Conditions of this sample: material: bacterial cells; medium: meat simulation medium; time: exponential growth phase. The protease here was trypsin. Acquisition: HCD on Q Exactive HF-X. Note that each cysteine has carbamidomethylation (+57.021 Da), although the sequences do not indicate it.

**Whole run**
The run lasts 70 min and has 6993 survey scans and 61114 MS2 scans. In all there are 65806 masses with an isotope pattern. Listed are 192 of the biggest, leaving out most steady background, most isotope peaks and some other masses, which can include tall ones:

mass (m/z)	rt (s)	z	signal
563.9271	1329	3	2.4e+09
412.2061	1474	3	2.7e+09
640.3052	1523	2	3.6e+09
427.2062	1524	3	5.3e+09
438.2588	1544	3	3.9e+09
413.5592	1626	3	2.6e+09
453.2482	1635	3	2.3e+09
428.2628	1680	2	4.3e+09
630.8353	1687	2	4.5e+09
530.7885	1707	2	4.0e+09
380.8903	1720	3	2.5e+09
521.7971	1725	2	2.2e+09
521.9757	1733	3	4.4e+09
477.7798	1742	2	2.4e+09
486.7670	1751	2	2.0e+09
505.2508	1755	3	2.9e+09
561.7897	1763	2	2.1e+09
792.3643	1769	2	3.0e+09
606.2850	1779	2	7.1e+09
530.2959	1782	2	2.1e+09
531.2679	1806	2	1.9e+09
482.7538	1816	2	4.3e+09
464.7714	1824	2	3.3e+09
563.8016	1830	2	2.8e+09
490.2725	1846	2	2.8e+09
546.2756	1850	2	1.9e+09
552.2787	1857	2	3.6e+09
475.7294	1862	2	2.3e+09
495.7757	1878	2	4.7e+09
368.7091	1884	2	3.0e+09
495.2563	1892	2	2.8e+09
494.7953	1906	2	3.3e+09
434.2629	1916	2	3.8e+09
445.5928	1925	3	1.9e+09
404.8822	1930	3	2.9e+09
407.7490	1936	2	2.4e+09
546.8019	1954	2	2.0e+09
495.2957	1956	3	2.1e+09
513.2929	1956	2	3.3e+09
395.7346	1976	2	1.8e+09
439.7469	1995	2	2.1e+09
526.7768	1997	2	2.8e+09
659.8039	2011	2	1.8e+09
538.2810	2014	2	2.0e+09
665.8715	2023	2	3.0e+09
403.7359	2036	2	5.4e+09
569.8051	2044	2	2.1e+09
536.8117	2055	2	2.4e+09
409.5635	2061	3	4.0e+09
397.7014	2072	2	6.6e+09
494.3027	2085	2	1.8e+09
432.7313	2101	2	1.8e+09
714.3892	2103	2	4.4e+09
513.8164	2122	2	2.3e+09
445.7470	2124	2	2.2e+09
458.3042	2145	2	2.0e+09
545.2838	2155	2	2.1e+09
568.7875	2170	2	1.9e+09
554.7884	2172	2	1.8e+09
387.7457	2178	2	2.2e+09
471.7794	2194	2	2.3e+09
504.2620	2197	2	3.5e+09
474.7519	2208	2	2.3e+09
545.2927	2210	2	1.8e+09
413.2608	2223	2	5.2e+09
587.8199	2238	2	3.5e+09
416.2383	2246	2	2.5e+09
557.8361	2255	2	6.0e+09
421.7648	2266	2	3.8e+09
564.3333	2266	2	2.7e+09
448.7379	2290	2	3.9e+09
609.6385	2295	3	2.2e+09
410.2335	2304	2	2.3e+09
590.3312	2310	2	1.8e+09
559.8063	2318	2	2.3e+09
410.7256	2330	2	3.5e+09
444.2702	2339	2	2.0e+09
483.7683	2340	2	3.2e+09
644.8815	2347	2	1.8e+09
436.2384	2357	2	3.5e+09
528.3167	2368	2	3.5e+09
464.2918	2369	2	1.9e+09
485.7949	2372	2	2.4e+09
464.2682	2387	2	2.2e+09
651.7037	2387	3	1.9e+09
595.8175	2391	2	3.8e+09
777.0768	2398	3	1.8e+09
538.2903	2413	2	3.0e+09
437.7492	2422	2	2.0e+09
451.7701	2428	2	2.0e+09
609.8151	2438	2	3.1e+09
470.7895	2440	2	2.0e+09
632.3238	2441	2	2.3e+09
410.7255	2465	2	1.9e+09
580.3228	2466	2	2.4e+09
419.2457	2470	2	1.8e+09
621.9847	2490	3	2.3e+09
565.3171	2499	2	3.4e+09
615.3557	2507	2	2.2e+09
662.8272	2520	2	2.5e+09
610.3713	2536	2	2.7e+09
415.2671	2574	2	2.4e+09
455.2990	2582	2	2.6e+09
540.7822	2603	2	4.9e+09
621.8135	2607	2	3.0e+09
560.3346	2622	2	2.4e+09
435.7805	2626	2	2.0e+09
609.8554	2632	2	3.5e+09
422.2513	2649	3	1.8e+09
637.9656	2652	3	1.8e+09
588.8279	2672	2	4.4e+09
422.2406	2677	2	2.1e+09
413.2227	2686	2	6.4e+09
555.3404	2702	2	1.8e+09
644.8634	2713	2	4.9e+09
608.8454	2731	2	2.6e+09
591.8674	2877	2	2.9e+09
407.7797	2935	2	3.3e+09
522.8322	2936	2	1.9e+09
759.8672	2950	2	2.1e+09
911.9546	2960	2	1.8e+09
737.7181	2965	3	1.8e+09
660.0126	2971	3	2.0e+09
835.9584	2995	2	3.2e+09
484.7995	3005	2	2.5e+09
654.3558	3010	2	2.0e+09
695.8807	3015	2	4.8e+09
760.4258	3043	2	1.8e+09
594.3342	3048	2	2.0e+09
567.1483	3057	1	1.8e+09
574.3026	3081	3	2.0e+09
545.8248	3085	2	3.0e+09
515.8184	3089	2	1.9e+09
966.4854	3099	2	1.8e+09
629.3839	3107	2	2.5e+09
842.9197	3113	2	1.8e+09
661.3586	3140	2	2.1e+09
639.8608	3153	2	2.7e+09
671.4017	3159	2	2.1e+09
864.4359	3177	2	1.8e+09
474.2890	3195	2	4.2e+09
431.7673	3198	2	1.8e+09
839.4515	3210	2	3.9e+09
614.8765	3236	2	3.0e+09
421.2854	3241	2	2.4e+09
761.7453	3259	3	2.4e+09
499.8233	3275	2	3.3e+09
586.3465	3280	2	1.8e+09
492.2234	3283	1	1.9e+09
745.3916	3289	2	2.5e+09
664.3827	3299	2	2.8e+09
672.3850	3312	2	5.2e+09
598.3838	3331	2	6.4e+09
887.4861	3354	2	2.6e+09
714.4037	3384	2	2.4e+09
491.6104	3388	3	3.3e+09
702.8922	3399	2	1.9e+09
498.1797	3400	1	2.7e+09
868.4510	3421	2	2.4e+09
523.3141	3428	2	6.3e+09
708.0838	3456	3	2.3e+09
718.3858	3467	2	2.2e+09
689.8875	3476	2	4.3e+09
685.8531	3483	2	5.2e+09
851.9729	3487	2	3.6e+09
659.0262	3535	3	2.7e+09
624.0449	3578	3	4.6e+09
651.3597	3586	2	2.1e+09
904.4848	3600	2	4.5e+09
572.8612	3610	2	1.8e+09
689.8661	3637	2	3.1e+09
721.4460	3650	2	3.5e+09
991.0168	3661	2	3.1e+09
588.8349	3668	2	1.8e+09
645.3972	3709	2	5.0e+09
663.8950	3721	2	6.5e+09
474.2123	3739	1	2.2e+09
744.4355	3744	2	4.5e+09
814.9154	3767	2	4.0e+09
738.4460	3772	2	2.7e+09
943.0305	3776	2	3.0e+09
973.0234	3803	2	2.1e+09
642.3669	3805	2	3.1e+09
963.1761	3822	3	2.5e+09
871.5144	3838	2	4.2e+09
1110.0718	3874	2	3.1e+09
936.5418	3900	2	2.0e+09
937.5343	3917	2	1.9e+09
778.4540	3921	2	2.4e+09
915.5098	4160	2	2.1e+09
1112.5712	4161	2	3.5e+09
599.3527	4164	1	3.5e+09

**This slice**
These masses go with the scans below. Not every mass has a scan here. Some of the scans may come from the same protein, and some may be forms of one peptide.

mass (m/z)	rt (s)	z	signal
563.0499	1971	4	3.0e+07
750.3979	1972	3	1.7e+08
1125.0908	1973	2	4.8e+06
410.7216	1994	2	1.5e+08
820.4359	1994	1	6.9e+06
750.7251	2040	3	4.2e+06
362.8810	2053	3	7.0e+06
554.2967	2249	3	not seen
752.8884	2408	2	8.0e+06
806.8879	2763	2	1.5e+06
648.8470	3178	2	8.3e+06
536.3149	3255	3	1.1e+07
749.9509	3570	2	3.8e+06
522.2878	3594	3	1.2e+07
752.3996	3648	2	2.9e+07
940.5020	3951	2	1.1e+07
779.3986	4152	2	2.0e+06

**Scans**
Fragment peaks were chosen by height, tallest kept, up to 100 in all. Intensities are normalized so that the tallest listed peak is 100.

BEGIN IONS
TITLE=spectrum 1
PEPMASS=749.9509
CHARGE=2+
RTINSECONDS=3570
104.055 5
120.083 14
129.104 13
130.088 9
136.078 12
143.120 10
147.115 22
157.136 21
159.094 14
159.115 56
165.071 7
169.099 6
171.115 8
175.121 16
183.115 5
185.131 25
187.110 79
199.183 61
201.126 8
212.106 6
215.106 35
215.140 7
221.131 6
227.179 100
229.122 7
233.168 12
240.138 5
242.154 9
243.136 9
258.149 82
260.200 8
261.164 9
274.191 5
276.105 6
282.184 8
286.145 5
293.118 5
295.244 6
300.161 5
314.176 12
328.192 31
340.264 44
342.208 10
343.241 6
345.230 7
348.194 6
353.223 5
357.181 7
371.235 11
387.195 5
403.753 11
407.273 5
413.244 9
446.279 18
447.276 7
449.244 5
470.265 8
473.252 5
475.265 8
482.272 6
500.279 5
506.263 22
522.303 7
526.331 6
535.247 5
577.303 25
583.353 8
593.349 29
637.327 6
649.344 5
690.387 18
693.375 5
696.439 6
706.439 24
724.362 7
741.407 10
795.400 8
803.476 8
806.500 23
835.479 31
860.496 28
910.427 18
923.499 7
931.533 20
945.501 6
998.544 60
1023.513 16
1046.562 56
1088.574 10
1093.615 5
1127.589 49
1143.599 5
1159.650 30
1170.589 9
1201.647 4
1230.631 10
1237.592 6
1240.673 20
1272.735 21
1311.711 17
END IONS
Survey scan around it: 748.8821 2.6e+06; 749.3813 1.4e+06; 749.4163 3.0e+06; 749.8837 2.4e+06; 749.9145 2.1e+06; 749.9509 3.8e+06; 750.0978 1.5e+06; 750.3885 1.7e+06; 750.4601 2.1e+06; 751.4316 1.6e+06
Peptide candidates:
- ILLIDAGLLAGTNSK	good, 90%
From: Ribonuclease M5 (rnmV, A0A2R8A451)
Assignments: y1-H2O 129.104, y1-NH3 130.088, y1 147.115, a2 199.183, b2 227.179, int(AGL) 242.154, int(IDA) 300.161, b3 340.264, int(LID) 342.208, y3 348.194, int(IDAG) 357.181, int(LIDA) 413.244, y4 449.244, y5 506.263, y6 577.303, y7 690.387, b7 696.439, y8 803.476, y9 860.496, y10 931.533, y11 1046.562, y12 1159.650, y13 1272.735
Likely also present: SVALEYELFTAVR (2+, m/z 749.42): y1 175.121, b2 187.110, b3 258.149, y2 274.191, y3 345.230, b4 371.235, y4 446.279, b5 500.279, y5 593.349, y6 706.439, y7 835.479, y8 998.544, y9 1127.589, y10 1240.673, y11 1311.711

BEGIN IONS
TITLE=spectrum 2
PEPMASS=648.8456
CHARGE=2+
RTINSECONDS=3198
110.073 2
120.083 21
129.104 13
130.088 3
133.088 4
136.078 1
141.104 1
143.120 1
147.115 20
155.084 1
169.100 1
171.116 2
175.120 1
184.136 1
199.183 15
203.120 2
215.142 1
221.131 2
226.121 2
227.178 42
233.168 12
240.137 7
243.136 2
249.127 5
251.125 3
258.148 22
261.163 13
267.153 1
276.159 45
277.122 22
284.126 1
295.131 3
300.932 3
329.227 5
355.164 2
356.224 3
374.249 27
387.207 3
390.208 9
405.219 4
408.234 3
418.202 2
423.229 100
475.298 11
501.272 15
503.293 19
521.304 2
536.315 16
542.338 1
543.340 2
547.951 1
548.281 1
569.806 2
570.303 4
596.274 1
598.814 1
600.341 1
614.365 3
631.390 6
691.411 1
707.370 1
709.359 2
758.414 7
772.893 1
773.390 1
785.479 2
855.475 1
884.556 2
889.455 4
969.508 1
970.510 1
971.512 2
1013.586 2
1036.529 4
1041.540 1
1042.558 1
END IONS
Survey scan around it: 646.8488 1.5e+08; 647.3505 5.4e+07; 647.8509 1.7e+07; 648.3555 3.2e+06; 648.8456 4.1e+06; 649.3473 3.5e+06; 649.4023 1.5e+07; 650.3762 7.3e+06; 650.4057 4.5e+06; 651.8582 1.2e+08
Peptide candidates:
- LFFMGTVPQEK	firm, 99%
From: PadR family transcriptional regulator (CKN69_06530, A0A2R8A2V5)
Assignments: Imm-F 120.083, y1-H2O 129.104, y1-NH3 130.088, y1 147.115, a2 233.168, y2-H2O 258.148, b2 261.163, y2 276.159, int(PQE) 355.164, b3 408.234, y4 501.272, y5 600.341, y7 758.414, y8 889.455, y9 1036.529

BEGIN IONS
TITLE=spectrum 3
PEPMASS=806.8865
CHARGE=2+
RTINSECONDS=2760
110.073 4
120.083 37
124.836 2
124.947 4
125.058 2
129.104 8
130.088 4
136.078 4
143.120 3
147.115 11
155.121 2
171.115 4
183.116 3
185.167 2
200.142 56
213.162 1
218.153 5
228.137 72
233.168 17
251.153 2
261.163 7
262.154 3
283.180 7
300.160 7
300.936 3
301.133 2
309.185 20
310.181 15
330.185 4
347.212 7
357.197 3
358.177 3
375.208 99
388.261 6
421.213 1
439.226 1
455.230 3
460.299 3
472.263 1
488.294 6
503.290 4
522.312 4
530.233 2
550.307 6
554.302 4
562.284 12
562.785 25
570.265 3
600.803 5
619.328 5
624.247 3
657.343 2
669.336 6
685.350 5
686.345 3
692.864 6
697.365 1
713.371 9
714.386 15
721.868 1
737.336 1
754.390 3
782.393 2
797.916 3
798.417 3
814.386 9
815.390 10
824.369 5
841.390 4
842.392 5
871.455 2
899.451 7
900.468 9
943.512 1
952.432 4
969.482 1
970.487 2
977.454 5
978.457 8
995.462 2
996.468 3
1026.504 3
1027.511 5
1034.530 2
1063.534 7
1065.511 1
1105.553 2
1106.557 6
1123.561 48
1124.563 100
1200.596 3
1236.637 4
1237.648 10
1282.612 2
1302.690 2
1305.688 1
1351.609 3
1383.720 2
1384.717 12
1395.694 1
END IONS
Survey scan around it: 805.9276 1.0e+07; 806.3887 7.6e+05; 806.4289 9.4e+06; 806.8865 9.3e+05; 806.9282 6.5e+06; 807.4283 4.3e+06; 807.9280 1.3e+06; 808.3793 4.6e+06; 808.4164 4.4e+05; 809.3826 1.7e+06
Peptide candidates:
- FIGDNLQSICSDSR with an M+1 precursor	tentative, 50%
From: PadR family transcriptional regulator (CKN69_06530, A0A2R8A2V5), if the peptide is right
Assignments: Imm-F 120.083, a2 233.168, b2 261.163, y2 262.154, b5-NH3 530.233, y5 624.247, y6 737.336, y7 824.369, y8 952.432, y9 1065.511, y12 1351.609

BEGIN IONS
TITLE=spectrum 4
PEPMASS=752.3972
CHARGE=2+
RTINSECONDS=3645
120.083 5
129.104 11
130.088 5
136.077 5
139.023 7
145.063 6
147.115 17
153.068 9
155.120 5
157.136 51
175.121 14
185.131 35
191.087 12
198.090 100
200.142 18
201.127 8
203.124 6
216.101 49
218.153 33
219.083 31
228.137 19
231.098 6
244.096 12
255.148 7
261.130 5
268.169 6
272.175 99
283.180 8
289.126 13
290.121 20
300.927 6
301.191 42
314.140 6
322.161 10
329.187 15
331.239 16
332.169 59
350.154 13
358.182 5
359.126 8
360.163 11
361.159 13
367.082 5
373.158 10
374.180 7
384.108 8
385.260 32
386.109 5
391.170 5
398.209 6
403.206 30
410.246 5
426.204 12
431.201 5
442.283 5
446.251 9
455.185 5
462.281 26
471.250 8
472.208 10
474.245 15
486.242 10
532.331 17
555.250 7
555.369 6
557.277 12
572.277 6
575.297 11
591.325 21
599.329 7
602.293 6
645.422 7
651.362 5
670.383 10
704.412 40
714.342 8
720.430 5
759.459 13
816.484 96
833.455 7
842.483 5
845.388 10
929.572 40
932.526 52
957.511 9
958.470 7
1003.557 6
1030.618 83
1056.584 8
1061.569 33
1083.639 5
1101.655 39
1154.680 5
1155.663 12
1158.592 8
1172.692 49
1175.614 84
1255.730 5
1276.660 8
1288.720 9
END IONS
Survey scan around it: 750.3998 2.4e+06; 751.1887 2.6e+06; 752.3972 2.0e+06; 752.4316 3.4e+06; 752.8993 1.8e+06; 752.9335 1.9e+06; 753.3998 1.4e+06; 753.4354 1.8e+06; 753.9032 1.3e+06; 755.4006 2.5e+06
Peptide candidates:
- GSAINEDILEMIAK	good, 90%
From: Ribonuclease M5 (rnmV, A0A2R8A451)
Assignments: y1-H2O 129.104, y1-NH3 130.088, b2 145.063, y1 147.115, b3-H2O 198.090, y2-H2O 200.142, y2-NH3 201.127, b3 216.101, y2 218.153, a4 301.191, b4 329.187, y3 331.239, int(NED) 359.126, int(LEM) 374.180, b5-NH3 426.204, y4 462.281, int(EDIL) 471.250, int(INED) 472.208, b6-NH3 555.250, b6 572.277, y5 591.325, y6 704.412, y8 932.526, y9 1061.569, y10-NH3 1158.592, y10 1175.614
Likely also present: AIM[+15.9949]AATLGNLFIPR (2+, m/z 752.43): y1 175.121, b2 185.131, y2 272.175, b3 332.169, y3 385.260, b4 403.206, b5 474.245, y4 532.331, b6 575.297, y6 759.459, y7 816.484, y8 929.572, y9 1030.618, y10 1101.655, y11 1172.692

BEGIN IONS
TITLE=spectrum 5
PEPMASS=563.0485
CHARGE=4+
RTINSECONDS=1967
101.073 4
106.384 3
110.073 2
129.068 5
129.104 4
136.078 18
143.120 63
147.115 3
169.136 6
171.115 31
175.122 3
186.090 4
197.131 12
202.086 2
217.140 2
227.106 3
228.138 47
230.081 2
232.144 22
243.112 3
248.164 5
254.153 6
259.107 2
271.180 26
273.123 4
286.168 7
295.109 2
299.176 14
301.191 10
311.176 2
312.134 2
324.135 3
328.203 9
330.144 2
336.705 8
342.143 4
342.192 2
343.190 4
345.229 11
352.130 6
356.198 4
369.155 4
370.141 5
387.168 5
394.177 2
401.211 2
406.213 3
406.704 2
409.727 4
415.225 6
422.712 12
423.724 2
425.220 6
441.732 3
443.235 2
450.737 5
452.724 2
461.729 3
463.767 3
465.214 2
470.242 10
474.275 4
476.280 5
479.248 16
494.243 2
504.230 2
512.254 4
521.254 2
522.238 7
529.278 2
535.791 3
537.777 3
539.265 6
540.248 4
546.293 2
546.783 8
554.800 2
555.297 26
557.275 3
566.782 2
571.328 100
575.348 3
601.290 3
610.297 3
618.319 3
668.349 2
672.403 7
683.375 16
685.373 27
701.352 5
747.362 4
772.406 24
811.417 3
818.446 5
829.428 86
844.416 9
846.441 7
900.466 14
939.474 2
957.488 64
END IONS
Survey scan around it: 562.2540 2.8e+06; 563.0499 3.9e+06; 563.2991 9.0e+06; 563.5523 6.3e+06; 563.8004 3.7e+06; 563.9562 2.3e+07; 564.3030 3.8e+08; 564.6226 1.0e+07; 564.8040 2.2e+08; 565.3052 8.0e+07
Peptide candidates:
- NDTPKPNHVESVTASPVVETK	good, 90%
From: Biotin carboxyl carrier protein of acetyl-CoA carboxylase (accB, A0A5F0ME15)
Assignments: Imm-H 110.073, y1-H2O 129.104, y1 147.115, a2 202.086, b2 230.081, y2 248.164, y6^2 336.705, b8^2 452.724, y4 476.280, b10^2 566.782, y5 575.348, b11-H2O^2 601.290, b11^2 610.297, y6 672.403, b13-H2O^2 701.352
Likely also present: MIRPANYPEDTTPGK (3+, m/z 563.96): y3 301.191, y6 618.319, b6 683.375, y7 747.362, y8 844.416, b7 846.441

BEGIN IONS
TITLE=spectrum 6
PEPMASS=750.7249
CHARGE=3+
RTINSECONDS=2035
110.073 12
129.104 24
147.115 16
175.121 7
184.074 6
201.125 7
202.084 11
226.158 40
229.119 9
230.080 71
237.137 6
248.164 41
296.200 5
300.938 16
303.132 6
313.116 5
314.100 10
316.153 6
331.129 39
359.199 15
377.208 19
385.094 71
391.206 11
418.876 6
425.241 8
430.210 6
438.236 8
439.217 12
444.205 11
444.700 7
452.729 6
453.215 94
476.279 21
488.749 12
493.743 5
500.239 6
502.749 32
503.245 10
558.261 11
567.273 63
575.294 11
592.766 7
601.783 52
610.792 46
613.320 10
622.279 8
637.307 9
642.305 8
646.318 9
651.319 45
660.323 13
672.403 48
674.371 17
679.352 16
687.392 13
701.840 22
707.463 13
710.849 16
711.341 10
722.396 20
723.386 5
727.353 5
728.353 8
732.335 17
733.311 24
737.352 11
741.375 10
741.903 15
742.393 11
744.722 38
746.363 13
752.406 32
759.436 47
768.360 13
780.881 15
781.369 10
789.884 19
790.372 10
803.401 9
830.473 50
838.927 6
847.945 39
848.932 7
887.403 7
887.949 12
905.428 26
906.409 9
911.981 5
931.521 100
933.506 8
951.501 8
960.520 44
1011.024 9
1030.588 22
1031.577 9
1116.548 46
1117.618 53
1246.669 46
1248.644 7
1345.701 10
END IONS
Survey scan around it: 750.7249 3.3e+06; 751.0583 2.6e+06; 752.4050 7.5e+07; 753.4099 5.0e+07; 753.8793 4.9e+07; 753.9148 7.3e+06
Compared with scan 5, the neutral mass is about 0.99 Da heavier. Shared peaks include scan 5's b2, y1, y2, y4 and y6. Moved by the same mass, divided by the ion's charge: that scan's b8^2 to 453.215, b10^2 to 567.273, b11^2 to 610.792.
Peptide candidates:
- NDTPKPN[+0.9840]HVESVTASPVVETK	firm, 98%
From: Biotin carboxyl carrier protein of acetyl-CoA carboxylase (accB, A0A5F0ME15)
Assignments: Imm-H 110.073, y1-H2O 129.104, y1 147.115, int(VT) 201.125, a2 202.084, int(PK) 226.158, int(VE) 229.119, b2 230.080, int(HV) 237.137, y2 248.164, int(PVV) 296.200, a3 303.132, b3-H2O 313.116, b3-NH3 314.100, int(VES) 316.153, b3 331.129, y3-H2O 359.199, y3 377.208, b8-H2O^2 444.205, b8-NH3^2 444.700, b8^2 453.215, y4 476.279, b9-H2O^2 493.743, b9^2 502.749, b10-H2O^2 558.261, b10^2 567.273, b11-H2O^2 601.783, b11^2 610.792, b12-H2O^2 651.319, b12^2 660.323, y6 672.403, int(PKPN[+0.9840]HV) 674.371, b13-H2O^2 701.840, b13^2 710.849, y14^2 741.903, precursor-H2O^3 744.722, b14^2 746.363, y7 759.436, b7 768.360, b15-H2O^2 780.881, b15-NH3^2 781.369, b15^2 789.884, y8 830.473, y16^2 847.945, b17^2 887.949, b8 905.428, y9 931.521, y18^2 960.520, y10 1030.588, y11 1117.618, y12 1246.669

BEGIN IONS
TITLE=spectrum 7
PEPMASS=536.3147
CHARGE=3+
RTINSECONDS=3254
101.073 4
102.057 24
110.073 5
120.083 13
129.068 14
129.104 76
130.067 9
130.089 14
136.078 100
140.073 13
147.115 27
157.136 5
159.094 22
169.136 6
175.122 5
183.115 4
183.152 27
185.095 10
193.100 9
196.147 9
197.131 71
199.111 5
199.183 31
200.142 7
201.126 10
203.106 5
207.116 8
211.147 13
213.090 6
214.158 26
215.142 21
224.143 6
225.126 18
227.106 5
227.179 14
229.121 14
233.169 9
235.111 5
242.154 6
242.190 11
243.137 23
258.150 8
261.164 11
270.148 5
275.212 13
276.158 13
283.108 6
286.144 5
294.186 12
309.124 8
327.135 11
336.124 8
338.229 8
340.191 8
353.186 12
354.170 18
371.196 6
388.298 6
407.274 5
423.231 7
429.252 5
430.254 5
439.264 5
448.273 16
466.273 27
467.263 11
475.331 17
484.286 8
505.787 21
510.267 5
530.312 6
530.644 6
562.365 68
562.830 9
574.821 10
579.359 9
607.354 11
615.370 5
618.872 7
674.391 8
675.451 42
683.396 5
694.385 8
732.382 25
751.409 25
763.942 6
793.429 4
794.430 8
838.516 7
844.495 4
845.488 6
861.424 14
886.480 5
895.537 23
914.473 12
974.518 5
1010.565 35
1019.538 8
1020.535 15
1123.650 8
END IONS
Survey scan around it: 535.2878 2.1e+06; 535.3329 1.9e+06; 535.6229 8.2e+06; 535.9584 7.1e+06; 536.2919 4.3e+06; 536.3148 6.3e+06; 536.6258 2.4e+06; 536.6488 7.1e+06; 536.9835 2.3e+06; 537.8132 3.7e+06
Peptide candidates:
- QIELIDGYLSSLKK	firm, 99%
From: PadR family transcriptional regulator (CKN69_06530, A0A2R8A2V5)
Assignments: a1 101.073, Imm-E 102.057, y1-H2O 129.104, y1-NH3 130.089, Imm-Y 136.078, y1 147.115, int(LS-H2O) 183.115, int(LI-CO) 199.183, int(LS) 201.126, a2 214.158, int(IE-CO) 215.142, b2-H2O 224.143, b2-NH3 225.126, int(LI) 227.179, int(ID) 229.121, b2 242.154, int(LK) 242.190, int(IE) 243.137, y2 275.212, int(IDG) 286.144, int(DGY) 336.124, y6^2 338.229, b3-H2O 353.186, b3-NH3 354.170, b3 371.196, y3 388.298, y8-H2O^2 439.264, y8^2 448.273, b4-H2O 466.273, y4 475.331, b4 484.286, y9^2 505.787, precursor-H2O^3 530.312, precursor-NH3^3 530.644, y5 562.365, b5-H2O 579.359, y11^2 618.872, y12-H2O^2 674.391, y6 675.451, y12^2 683.396, b6-H2O 694.385, b7-H2O 751.409, y7 838.516, y8 895.537, b8-H2O 914.473, y9 1010.565, y10 1123.650

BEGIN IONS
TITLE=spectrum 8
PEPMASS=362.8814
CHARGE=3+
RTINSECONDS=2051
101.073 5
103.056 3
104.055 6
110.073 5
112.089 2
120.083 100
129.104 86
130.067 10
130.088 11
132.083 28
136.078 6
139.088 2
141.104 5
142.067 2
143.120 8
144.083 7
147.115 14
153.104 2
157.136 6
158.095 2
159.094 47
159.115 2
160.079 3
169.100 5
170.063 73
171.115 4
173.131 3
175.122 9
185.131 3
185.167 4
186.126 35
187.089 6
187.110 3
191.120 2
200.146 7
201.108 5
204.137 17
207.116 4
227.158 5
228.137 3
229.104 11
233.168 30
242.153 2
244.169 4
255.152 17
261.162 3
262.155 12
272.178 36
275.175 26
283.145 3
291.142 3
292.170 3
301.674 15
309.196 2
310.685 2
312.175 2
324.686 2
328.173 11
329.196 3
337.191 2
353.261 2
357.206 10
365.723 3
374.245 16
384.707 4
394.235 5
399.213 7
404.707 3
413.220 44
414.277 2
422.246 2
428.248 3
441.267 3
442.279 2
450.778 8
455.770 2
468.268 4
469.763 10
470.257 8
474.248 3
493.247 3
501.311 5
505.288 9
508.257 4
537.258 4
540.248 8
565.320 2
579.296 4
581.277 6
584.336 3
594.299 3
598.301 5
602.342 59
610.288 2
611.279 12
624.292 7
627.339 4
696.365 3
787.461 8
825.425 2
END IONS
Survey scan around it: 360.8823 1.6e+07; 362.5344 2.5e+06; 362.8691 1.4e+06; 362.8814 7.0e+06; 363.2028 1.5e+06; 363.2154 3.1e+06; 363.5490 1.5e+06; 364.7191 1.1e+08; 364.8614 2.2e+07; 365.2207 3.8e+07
Peptide candidates:
- WIGKPMVAGK	firm, 99%
From: PadR family transcriptional regulator (CKN69_06530, A0A2R8A2V5)
Assignments: Imm-M 104.055, y1-H2O 129.104, y1-NH3 130.088, y1 147.115, Imm-W 159.094, y2-H2O 186.126, y2-NH3 187.110, y2 204.137, int(VAG) 228.137, a2 272.178, y3 275.175, y6^2 301.674, int(PMV) 328.173, precursor-NH3^3 357.206, y7^2 365.723, y4 374.245, y8^2 394.235, int(PMVA) 399.213, y9^2 450.778, b4-NH3 468.268, y5 505.288, b5-NH3 565.320, y6 602.342, b6-NH3 696.365, y8 787.461

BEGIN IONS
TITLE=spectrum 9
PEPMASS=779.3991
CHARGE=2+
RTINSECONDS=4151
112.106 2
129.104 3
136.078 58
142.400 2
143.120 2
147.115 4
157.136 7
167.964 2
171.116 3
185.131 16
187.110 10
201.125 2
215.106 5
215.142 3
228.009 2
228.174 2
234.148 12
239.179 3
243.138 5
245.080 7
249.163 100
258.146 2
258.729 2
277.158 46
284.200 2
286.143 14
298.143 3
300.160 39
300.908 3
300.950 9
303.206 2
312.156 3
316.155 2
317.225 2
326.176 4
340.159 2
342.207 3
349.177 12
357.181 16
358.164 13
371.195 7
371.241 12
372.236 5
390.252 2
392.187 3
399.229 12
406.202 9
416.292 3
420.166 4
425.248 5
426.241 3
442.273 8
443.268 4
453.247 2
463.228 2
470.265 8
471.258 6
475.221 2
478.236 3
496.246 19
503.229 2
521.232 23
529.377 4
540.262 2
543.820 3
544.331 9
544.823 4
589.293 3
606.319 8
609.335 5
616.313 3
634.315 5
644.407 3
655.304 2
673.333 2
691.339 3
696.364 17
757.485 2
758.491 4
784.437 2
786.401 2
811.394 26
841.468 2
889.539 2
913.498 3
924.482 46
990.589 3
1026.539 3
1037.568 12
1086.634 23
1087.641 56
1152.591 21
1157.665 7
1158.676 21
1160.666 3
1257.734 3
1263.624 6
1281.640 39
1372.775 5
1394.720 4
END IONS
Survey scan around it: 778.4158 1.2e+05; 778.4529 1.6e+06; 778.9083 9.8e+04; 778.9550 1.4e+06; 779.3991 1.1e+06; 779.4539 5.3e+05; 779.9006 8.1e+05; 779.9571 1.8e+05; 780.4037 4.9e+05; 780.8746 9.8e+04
Peptide candidates:
- YLEDILDSIFDSK	firm, 99%
From: PadR family transcriptional regulator (CKN69_06530, A0A2R8A2V5)
Assignments: y1-H2O 129.104, Imm-Y 136.078, y1 147.115, int(SI) 201.125, int(LE-CO) 215.142, y2 234.148, int(LE) 243.138, int(ED) 245.080, a2 249.163, b2 277.158, int(LDS-H2O) 298.143, int(LDS) 316.155, int(DIL) 342.207, y3 349.177, int(LED) 358.164, b3 406.202, int(DSIF) 463.228, y4-H2O 478.236, y4 496.246, b4 521.232, a5 606.319, y5 609.335, b5-H2O 616.313, b5 634.315, y6 696.364, y7 811.394, y8 924.482, y9 1037.568, y10 1152.591, y11-H2O 1263.624, y11 1281.640, y12 1394.720
Likely also present: LADVAPTMLDLLGVK (2+, m/z 778.45): b2 185.131, b3 300.160, y3 303.206, b4 399.229, y4 416.292, b5 470.265, y5 529.377, y6 644.407, y10 1086.634

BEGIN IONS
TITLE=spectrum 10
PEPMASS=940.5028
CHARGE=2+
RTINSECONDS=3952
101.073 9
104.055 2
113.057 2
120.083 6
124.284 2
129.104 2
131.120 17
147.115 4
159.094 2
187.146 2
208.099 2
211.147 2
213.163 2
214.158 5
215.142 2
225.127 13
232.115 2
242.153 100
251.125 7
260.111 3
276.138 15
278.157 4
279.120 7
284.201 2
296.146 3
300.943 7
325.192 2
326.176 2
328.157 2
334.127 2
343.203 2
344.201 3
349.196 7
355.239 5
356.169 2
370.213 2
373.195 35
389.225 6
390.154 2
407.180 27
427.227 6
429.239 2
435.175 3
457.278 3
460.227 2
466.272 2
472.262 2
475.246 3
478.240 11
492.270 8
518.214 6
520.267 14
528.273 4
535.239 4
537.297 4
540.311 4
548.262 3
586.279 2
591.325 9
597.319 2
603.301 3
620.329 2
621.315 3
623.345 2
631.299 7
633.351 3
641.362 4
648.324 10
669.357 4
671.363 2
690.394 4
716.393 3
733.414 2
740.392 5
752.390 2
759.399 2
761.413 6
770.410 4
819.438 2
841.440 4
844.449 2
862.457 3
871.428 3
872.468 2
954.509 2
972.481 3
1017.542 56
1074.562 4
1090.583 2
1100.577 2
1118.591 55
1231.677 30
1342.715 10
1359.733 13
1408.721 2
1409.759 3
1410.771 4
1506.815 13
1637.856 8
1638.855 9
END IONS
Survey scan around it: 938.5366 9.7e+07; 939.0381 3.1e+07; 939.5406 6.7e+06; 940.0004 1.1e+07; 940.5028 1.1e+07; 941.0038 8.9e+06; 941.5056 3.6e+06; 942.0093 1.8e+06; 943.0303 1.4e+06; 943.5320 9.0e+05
Peptide candidates:
- LQMFQITPTEVIEAMK with an M+1 precursor	firm, 99%
From: Ribonuclease M5 (rnmV, A0A2R8A451)
Assignments: Imm-Q 101.073, Imm-M 104.055, Imm-F 120.083, y1-H2O 129.104, y1 147.115, int(IT-CO) 187.146, int(VI) 213.163, a2 214.158, int(IT) 215.142, b2-NH3 225.127, int(QM-CO) 232.115, b2 242.153, int(MF-CO) 251.125, int(QM) 260.111, int(FQ) 276.138, y2 278.157, int(MF) 279.120, int(QIT-H2O) 325.192, int(PTE) 328.157, int(QIT) 343.203, y3 349.196, b3-NH3 356.169, b3 373.195, int(FQI) 389.225, int(QMF) 407.180, int(PTEV) 427.227, y4-H2O 460.227, y4 478.240, a4 492.270, b4 520.267, int(QMFQ) 535.239, int(PTEVI) 540.311, y5 591.325, a5 620.329, b5-NH3 631.299, b5 648.324, int(PTEVIE) 669.357, y12-H2O^2 671.363, y6 690.394, a6 733.414, b6 761.413, y7 819.438, b7-H2O 844.449, b7 862.457, y9 1017.542, y10-H2O 1100.577, y10 1118.591, y11 1231.677, y12-NH3 1342.715, y12 1359.733, y13 1506.815, y14 1637.856, y14 M+1 1638.855

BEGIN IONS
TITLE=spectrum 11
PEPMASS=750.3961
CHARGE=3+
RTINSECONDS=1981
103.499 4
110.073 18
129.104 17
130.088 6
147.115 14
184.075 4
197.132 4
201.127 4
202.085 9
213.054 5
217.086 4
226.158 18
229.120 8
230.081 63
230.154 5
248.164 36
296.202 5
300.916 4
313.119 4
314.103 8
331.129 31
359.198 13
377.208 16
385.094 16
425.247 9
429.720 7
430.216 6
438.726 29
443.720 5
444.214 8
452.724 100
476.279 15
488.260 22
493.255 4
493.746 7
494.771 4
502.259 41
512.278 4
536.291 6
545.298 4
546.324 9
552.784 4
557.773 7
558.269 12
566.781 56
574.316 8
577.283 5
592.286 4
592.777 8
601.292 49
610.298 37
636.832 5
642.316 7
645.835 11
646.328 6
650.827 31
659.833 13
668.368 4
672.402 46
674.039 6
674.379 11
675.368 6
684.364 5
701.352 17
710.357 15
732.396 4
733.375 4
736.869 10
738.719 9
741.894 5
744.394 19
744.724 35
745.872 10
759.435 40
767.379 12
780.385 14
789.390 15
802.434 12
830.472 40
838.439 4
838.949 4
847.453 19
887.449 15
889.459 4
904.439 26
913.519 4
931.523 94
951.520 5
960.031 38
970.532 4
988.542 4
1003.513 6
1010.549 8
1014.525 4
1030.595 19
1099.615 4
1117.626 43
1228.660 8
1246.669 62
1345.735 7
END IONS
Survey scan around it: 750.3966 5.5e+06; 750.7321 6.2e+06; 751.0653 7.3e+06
Same neutral mass as scan 5, at another charge and at about the same time. Recurring here: that scan's b2, b8^2, b10^2, b11^2, y1, y2, y4 and y6.
Peptide candidates:
- NDTPKPNHVESVTASPVVETK	firm, 99%
From: Biotin carboxyl carrier protein of acetyl-CoA carboxylase (accB, A0A5F0ME15)
Assignments: Imm-H 110.073, y1-H2O 129.104, y1-NH3 130.088, y1 147.115, int(PV) 197.132, int(VT) 201.127, a2 202.085, b2-NH3 213.054, int(DT) 217.086, int(PK) 226.158, int(VE) 229.120, b2 230.081, y2-H2O 230.154, y2 248.164, int(PVV) 296.202, b3-H2O 313.119, b3-NH3 314.103, b3 331.129, y3-H2O 359.198, y3 377.208, int(PVVE) 425.247, b8-H2O^2 443.720, b8-NH3^2 444.214, b8^2 452.724, y4 476.279, b9-H2O^2 493.255, b9-NH3^2 493.746, b9^2 502.259, b10-H2O^2 557.773, b10-NH3^2 558.269, b10^2 566.781, int(PKPNH) 574.316, int(PNHVE) 577.283, b11-H2O^2 601.292, b11^2 610.298, b12-H2O^2 650.827, b12^2 659.833, y6 672.402, y19^3 674.039, y19^3 M+1 674.379, b13-H2O^2 701.352, b13^2 710.357, b14-H2O^2 736.869, precursor-H2O^3 744.394, precursor-NH3^3 744.724, b14^2 745.872, y7 759.435, b7 767.379, b15-H2O^2 780.385, b15^2 789.390, y8 830.472, y16^2 847.453, b17^2 887.449, b8 904.439, y9-H2O 913.519, y9 931.523, y18-NH3^2 951.520, y18^2 960.031, b9 1003.513, y19^2 1010.549, y10 1030.595, y11-H2O 1099.615, y11 1117.626, y12-H2O 1228.660, y12 1246.669, y13 1345.735

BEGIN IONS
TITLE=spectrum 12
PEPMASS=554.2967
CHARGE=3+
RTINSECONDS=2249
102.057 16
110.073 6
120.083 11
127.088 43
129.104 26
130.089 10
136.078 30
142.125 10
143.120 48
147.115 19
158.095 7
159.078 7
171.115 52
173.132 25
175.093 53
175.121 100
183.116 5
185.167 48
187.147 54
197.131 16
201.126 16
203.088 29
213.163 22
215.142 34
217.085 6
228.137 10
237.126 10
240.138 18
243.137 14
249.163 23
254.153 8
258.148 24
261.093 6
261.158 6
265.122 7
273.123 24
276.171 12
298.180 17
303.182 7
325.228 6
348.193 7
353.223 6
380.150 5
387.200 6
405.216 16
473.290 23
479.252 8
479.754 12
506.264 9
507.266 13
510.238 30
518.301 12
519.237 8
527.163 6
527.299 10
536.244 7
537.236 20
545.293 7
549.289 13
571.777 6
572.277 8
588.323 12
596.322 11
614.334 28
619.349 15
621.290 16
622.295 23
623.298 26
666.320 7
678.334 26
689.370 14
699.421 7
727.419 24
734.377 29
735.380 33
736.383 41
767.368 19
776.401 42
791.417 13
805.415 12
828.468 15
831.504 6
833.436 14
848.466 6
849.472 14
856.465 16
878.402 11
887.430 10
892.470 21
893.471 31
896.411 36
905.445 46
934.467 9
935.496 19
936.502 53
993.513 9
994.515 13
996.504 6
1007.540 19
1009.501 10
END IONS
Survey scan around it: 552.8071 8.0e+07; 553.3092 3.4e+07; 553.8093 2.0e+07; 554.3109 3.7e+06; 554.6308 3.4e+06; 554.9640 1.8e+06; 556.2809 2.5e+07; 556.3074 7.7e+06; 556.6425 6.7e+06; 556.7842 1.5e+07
Peptide candidates:
- RIQESLEADTIETR	firm, 99%
From: Ribonuclease M5 (rnmV, A0A2R8A451)
Assignments: Imm-E 102.057, b2-NH3^2 127.088, y1-NH3 158.095, y1 175.121, y2 276.171, y3-H2O 387.200, y3 405.216, y4 518.301, b4 527.299, b5-H2O 596.322, b5 614.334, y5 619.349, a6 699.421, b6 727.419, y6 734.377, y7 805.415, a7 828.468, b7 856.465, y8 934.467
Likely also present: VASLLDSASNK (2+, m/z 552.81): y1 147.115, b2 171.115, b3 258.148, y2 261.158, y3 348.193, y5 506.264, y6 621.290

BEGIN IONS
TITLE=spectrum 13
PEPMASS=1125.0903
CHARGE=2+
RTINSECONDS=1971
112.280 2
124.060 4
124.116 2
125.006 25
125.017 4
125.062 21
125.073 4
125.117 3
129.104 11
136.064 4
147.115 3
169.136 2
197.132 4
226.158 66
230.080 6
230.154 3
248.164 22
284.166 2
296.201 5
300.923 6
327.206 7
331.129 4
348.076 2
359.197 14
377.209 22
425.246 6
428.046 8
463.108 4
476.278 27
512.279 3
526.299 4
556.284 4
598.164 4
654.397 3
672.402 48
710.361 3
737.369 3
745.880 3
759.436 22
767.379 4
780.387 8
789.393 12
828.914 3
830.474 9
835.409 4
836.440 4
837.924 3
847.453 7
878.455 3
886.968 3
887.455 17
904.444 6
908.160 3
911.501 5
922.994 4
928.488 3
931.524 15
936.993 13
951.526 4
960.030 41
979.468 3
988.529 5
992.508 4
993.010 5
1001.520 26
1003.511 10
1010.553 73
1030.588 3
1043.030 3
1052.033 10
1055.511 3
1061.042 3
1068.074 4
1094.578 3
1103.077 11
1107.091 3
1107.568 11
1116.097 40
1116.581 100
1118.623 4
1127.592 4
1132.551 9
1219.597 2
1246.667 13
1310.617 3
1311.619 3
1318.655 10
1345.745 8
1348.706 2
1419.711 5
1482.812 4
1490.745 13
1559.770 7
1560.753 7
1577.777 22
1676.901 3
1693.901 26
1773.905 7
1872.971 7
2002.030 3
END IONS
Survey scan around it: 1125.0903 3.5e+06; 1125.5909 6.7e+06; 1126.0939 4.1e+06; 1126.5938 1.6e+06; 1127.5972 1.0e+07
The same neutral mass as scan 11, at another charge and at about the same time. The peaks in common include that scan's y8, y9, y10, y12, y13, y16^2, y18^2 and y19^2.
Peptide candidates:
- NDTPKPNHVESVTASPVVETK	firm, 99%
From: Biotin carboxyl carrier protein of acetyl-CoA carboxylase (accB, A0A5F0ME15)
Assignments: y1-H2O 129.104, y1 147.115, int(PV-CO) 169.136, int(PV) 197.132, int(PK) 226.158, b2 230.080, y2-H2O 230.154, y2 248.164, int(SPV) 284.166, int(PVV) 296.201, int(TPK) 327.206, b3 331.129, y3-H2O 359.197, y3 377.209, int(PVVE) 425.246, y4 476.278, int(PVVET) 526.299, b5 556.284, y6-H2O 654.397, y6 672.402, b13^2 710.361, b14-NH3^2 737.369, b14^2 745.880, y7 759.436, b7 767.379, b15-H2O^2 780.387, b15^2 789.393, b16-H2O^2 828.914, y8 830.474, b16^2 837.924, y16^2 847.453, b17-H2O^2 878.455, b17^2 887.455, b8 904.444, y17^2 911.501, y9 931.524, b18^2 936.993, y18^2 960.030, b19-H2O^2 992.508, b19-H2O^2 M+1 993.010, b19^2 1001.520, b9 1003.511, y19^2 1010.553, y10 1030.588, b20-H2O^2 1043.030, b20^2 1052.033, y20^2 1068.074, precursor-NH3^2 1116.581, b10 1132.551, b11 1219.597, y12 1246.667, b12 1318.655, y13 1345.745, b13 1419.711, y14 1482.812, b14 1490.745, b15-H2O 1559.770, b15-NH3 1560.753, b15 1577.777, y16 1693.901, b17 1773.905, b18 1872.971, b19 2002.030

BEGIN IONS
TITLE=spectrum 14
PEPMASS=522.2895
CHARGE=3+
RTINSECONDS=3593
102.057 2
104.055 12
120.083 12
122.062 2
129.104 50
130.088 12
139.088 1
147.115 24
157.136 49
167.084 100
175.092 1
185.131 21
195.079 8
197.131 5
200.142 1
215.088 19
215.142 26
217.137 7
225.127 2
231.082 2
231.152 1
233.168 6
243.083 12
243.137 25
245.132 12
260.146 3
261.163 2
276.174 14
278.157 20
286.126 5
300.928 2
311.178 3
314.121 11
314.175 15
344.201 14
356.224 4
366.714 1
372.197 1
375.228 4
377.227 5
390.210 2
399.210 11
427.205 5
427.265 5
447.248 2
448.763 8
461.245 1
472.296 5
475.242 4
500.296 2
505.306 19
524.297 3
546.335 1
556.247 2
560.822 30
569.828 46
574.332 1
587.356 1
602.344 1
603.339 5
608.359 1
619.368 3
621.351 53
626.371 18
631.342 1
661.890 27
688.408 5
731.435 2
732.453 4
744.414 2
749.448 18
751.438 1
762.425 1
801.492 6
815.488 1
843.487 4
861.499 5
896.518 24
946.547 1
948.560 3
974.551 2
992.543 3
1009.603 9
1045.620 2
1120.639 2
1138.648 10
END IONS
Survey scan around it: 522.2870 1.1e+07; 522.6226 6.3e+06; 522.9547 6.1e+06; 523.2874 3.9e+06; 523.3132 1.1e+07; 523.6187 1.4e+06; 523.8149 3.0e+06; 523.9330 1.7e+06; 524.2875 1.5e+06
Peptide candidates: no confident match

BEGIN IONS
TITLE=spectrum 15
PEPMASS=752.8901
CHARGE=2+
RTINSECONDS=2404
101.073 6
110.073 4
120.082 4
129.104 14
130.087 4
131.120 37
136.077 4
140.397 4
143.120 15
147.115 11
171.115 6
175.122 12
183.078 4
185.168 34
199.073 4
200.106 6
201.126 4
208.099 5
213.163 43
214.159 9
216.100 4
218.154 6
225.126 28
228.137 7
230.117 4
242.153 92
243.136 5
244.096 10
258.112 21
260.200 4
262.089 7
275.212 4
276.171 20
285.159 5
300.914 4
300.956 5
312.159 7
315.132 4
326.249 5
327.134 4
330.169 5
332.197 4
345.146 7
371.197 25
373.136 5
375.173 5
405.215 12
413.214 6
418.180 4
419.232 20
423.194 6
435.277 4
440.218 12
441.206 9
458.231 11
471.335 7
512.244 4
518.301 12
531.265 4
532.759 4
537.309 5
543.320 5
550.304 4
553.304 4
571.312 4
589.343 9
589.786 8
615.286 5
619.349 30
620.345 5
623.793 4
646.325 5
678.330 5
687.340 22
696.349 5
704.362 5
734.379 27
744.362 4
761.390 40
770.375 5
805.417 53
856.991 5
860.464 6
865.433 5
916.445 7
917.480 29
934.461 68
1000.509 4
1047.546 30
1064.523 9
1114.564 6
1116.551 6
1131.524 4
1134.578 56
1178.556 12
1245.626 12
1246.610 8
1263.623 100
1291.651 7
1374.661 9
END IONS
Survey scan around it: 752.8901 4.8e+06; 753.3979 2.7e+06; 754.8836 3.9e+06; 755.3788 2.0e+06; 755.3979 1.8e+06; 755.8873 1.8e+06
Against scan 12, the neutral mass is about 156.10 Da lighter. Recurring here: scan 12's y1, y2, y3, y4, y5, y6, y7 and y8. Shifted by that mass: that scan's b4 to 371.197 (b3 here), b5 to 458.231 (b4 here), b6 to 571.312 (b5 here).
Peptide candidates:
- IQESLEADTIETR	firm, 99%
From: Ribonuclease M5 (rnmV, A0A2R8A451)
Assignments: Imm-Q 101.073, y1 175.122, int(SL) 201.126, a2 214.159, b2-NH3 225.126, int(QE-CO) 230.117, b2 242.153, int(LE) 243.136, int(QE) 258.112, y2 276.171, int(ESL-H2O) 312.159, int(QES-H2O) 327.134, int(ESL) 330.169, int(QES) 345.146, b3 371.197, y3 405.215, b4-H2O 440.218, b4-NH3 441.206, b4 458.231, y4 518.301, a5 543.320, b5-H2O 553.304, b5 571.312, y5 619.349, y12-H2O^2 687.340, y12^2 696.349, y6 734.379, y7 805.417, y8-H2O 916.445, y8 934.461, y9 1047.546, y10 1134.578, y11 1263.623, y12-NH3 1374.661
Likely also present: IVINM[+15.9949]GVGDAVSNAK (2+, m/z 752.40): y1 147.115, b2 213.163, y2 218.154, b3 326.249, y3 332.197, y4 419.232, y6 589.343, y7 704.362, y8 761.390, y9 860.464, y10 917.480, y11 1064.523, y13 1291.651

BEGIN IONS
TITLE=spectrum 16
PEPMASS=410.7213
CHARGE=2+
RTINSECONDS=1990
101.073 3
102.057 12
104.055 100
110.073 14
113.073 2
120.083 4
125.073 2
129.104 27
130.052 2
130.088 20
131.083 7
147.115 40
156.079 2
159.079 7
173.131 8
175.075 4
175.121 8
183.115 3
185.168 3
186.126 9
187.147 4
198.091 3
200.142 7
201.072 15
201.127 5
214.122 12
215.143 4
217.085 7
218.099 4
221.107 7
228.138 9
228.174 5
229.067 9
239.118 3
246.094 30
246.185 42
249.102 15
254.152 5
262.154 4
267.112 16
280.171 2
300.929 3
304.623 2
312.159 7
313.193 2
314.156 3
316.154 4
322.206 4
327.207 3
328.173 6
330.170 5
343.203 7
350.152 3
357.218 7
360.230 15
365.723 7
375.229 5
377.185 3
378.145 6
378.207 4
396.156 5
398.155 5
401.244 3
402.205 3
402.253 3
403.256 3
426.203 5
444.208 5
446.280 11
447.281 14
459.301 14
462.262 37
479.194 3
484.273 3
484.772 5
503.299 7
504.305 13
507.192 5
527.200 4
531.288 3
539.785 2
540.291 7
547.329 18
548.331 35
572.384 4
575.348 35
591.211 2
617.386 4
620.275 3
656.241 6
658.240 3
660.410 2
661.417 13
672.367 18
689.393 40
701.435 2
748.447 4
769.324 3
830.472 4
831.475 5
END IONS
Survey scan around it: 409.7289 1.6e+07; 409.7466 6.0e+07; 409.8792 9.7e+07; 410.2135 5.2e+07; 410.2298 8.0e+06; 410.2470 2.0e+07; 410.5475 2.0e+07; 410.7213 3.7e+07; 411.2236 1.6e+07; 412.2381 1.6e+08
Peptide candidates:
- MNISEVK	firm, 99%
From: Biotin carboxyl carrier protein of acetyl-CoA carboxylase (accB, A0A5F0ME15)
Assignments: Imm-E 102.057, Imm-M 104.055, y1-H2O 129.104, y1-NH3 130.088, y1 147.115, int(IS-CO) 173.131, int(IS-H2O) 183.115, int(NI-CO) 200.142, int(IS) 201.127, int(SE) 217.085, a2 218.099, int(NI) 228.138, y2-H2O 228.174, b2-NH3 229.067, b2 246.094, y2 246.185, int(ISE-H2O) 312.159, int(SEV) 316.154, int(ISE) 330.170, y3-H2O 357.218, y3 375.229, precursor-NH3^2 402.205, y4 462.262, y5 575.348, y6-NH3 672.367, y6 689.393
Likely also present: MEHEELVNVK (3+, m/z 409.88): y3 360.230, b3 398.155, y4 459.301, b4 527.200, y5 572.384, b5 656.241, y7 830.472

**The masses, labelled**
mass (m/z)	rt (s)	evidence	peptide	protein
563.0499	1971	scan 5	NDTPKPNHVESVTASPVVETK	accB
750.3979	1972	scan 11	NDTPKPNHVESVTASPVVETK	accB
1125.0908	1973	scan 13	NDTPKPNHVESVTASPVVETK	accB
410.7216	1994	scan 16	MNISEVK	accB
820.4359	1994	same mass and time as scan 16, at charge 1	MNISEVK	accB
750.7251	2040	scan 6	NDTPKPN[+0.9840]HVESVTASPVVETK	accB
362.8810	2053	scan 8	WIGKPMVAGK	PadR family transcriptional regulator (A0A2R8A2V5)
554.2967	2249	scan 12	RIQESLEADTIETR	rnmV
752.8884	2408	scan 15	IQESLEADTIETR	rnmV
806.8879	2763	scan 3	FIGDNLQSICSDSR with an M+1 precursor (uncertain)	PadR family transcriptional regulator (A0A2R8A2V5), if the peptide is right
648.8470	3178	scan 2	LFFMGTVPQEK	PadR family transcriptional regulator (A0A2R8A2V5)
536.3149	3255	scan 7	QIELIDGYLSSLKK	PadR family transcriptional regulator (A0A2R8A2V5)
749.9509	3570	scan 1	ILLIDAGLLAGTNSK	rnmV
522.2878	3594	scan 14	no label	-
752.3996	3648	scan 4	GSAINEDILEMIAK	rnmV
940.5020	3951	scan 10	LQMFQITPTEVIEAMK with an M+1 precursor	rnmV
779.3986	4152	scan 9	YLEDILDSIFDSK	PadR family transcriptional regulator (A0A2R8A2V5)

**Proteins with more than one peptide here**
- Scans 1, 4, 10, 12 and 15: 5 peptides of Ribonuclease M5 (rnmV, A0A2R8A451). These scans cover residues 18-45, 125-139 and 163-178 of its 189 residues.
- Scans 2, 7, 8 and 9: 4 peptides of PadR family transcriptional regulator (CKN69_06530, A0A2R8A2V5). These scans cover residues 79-88, 97-121 and 125-137 of its 194 residues. Scan 3 may belong here too.
- Scans 5, 6, 11, 13 and 16: 2 peptides of Biotin carboxyl carrier protein of acetyl-CoA carboxylase (accB, A0A5F0ME15). These scans cover residues 1-7 and 35-55 of its 158 residues.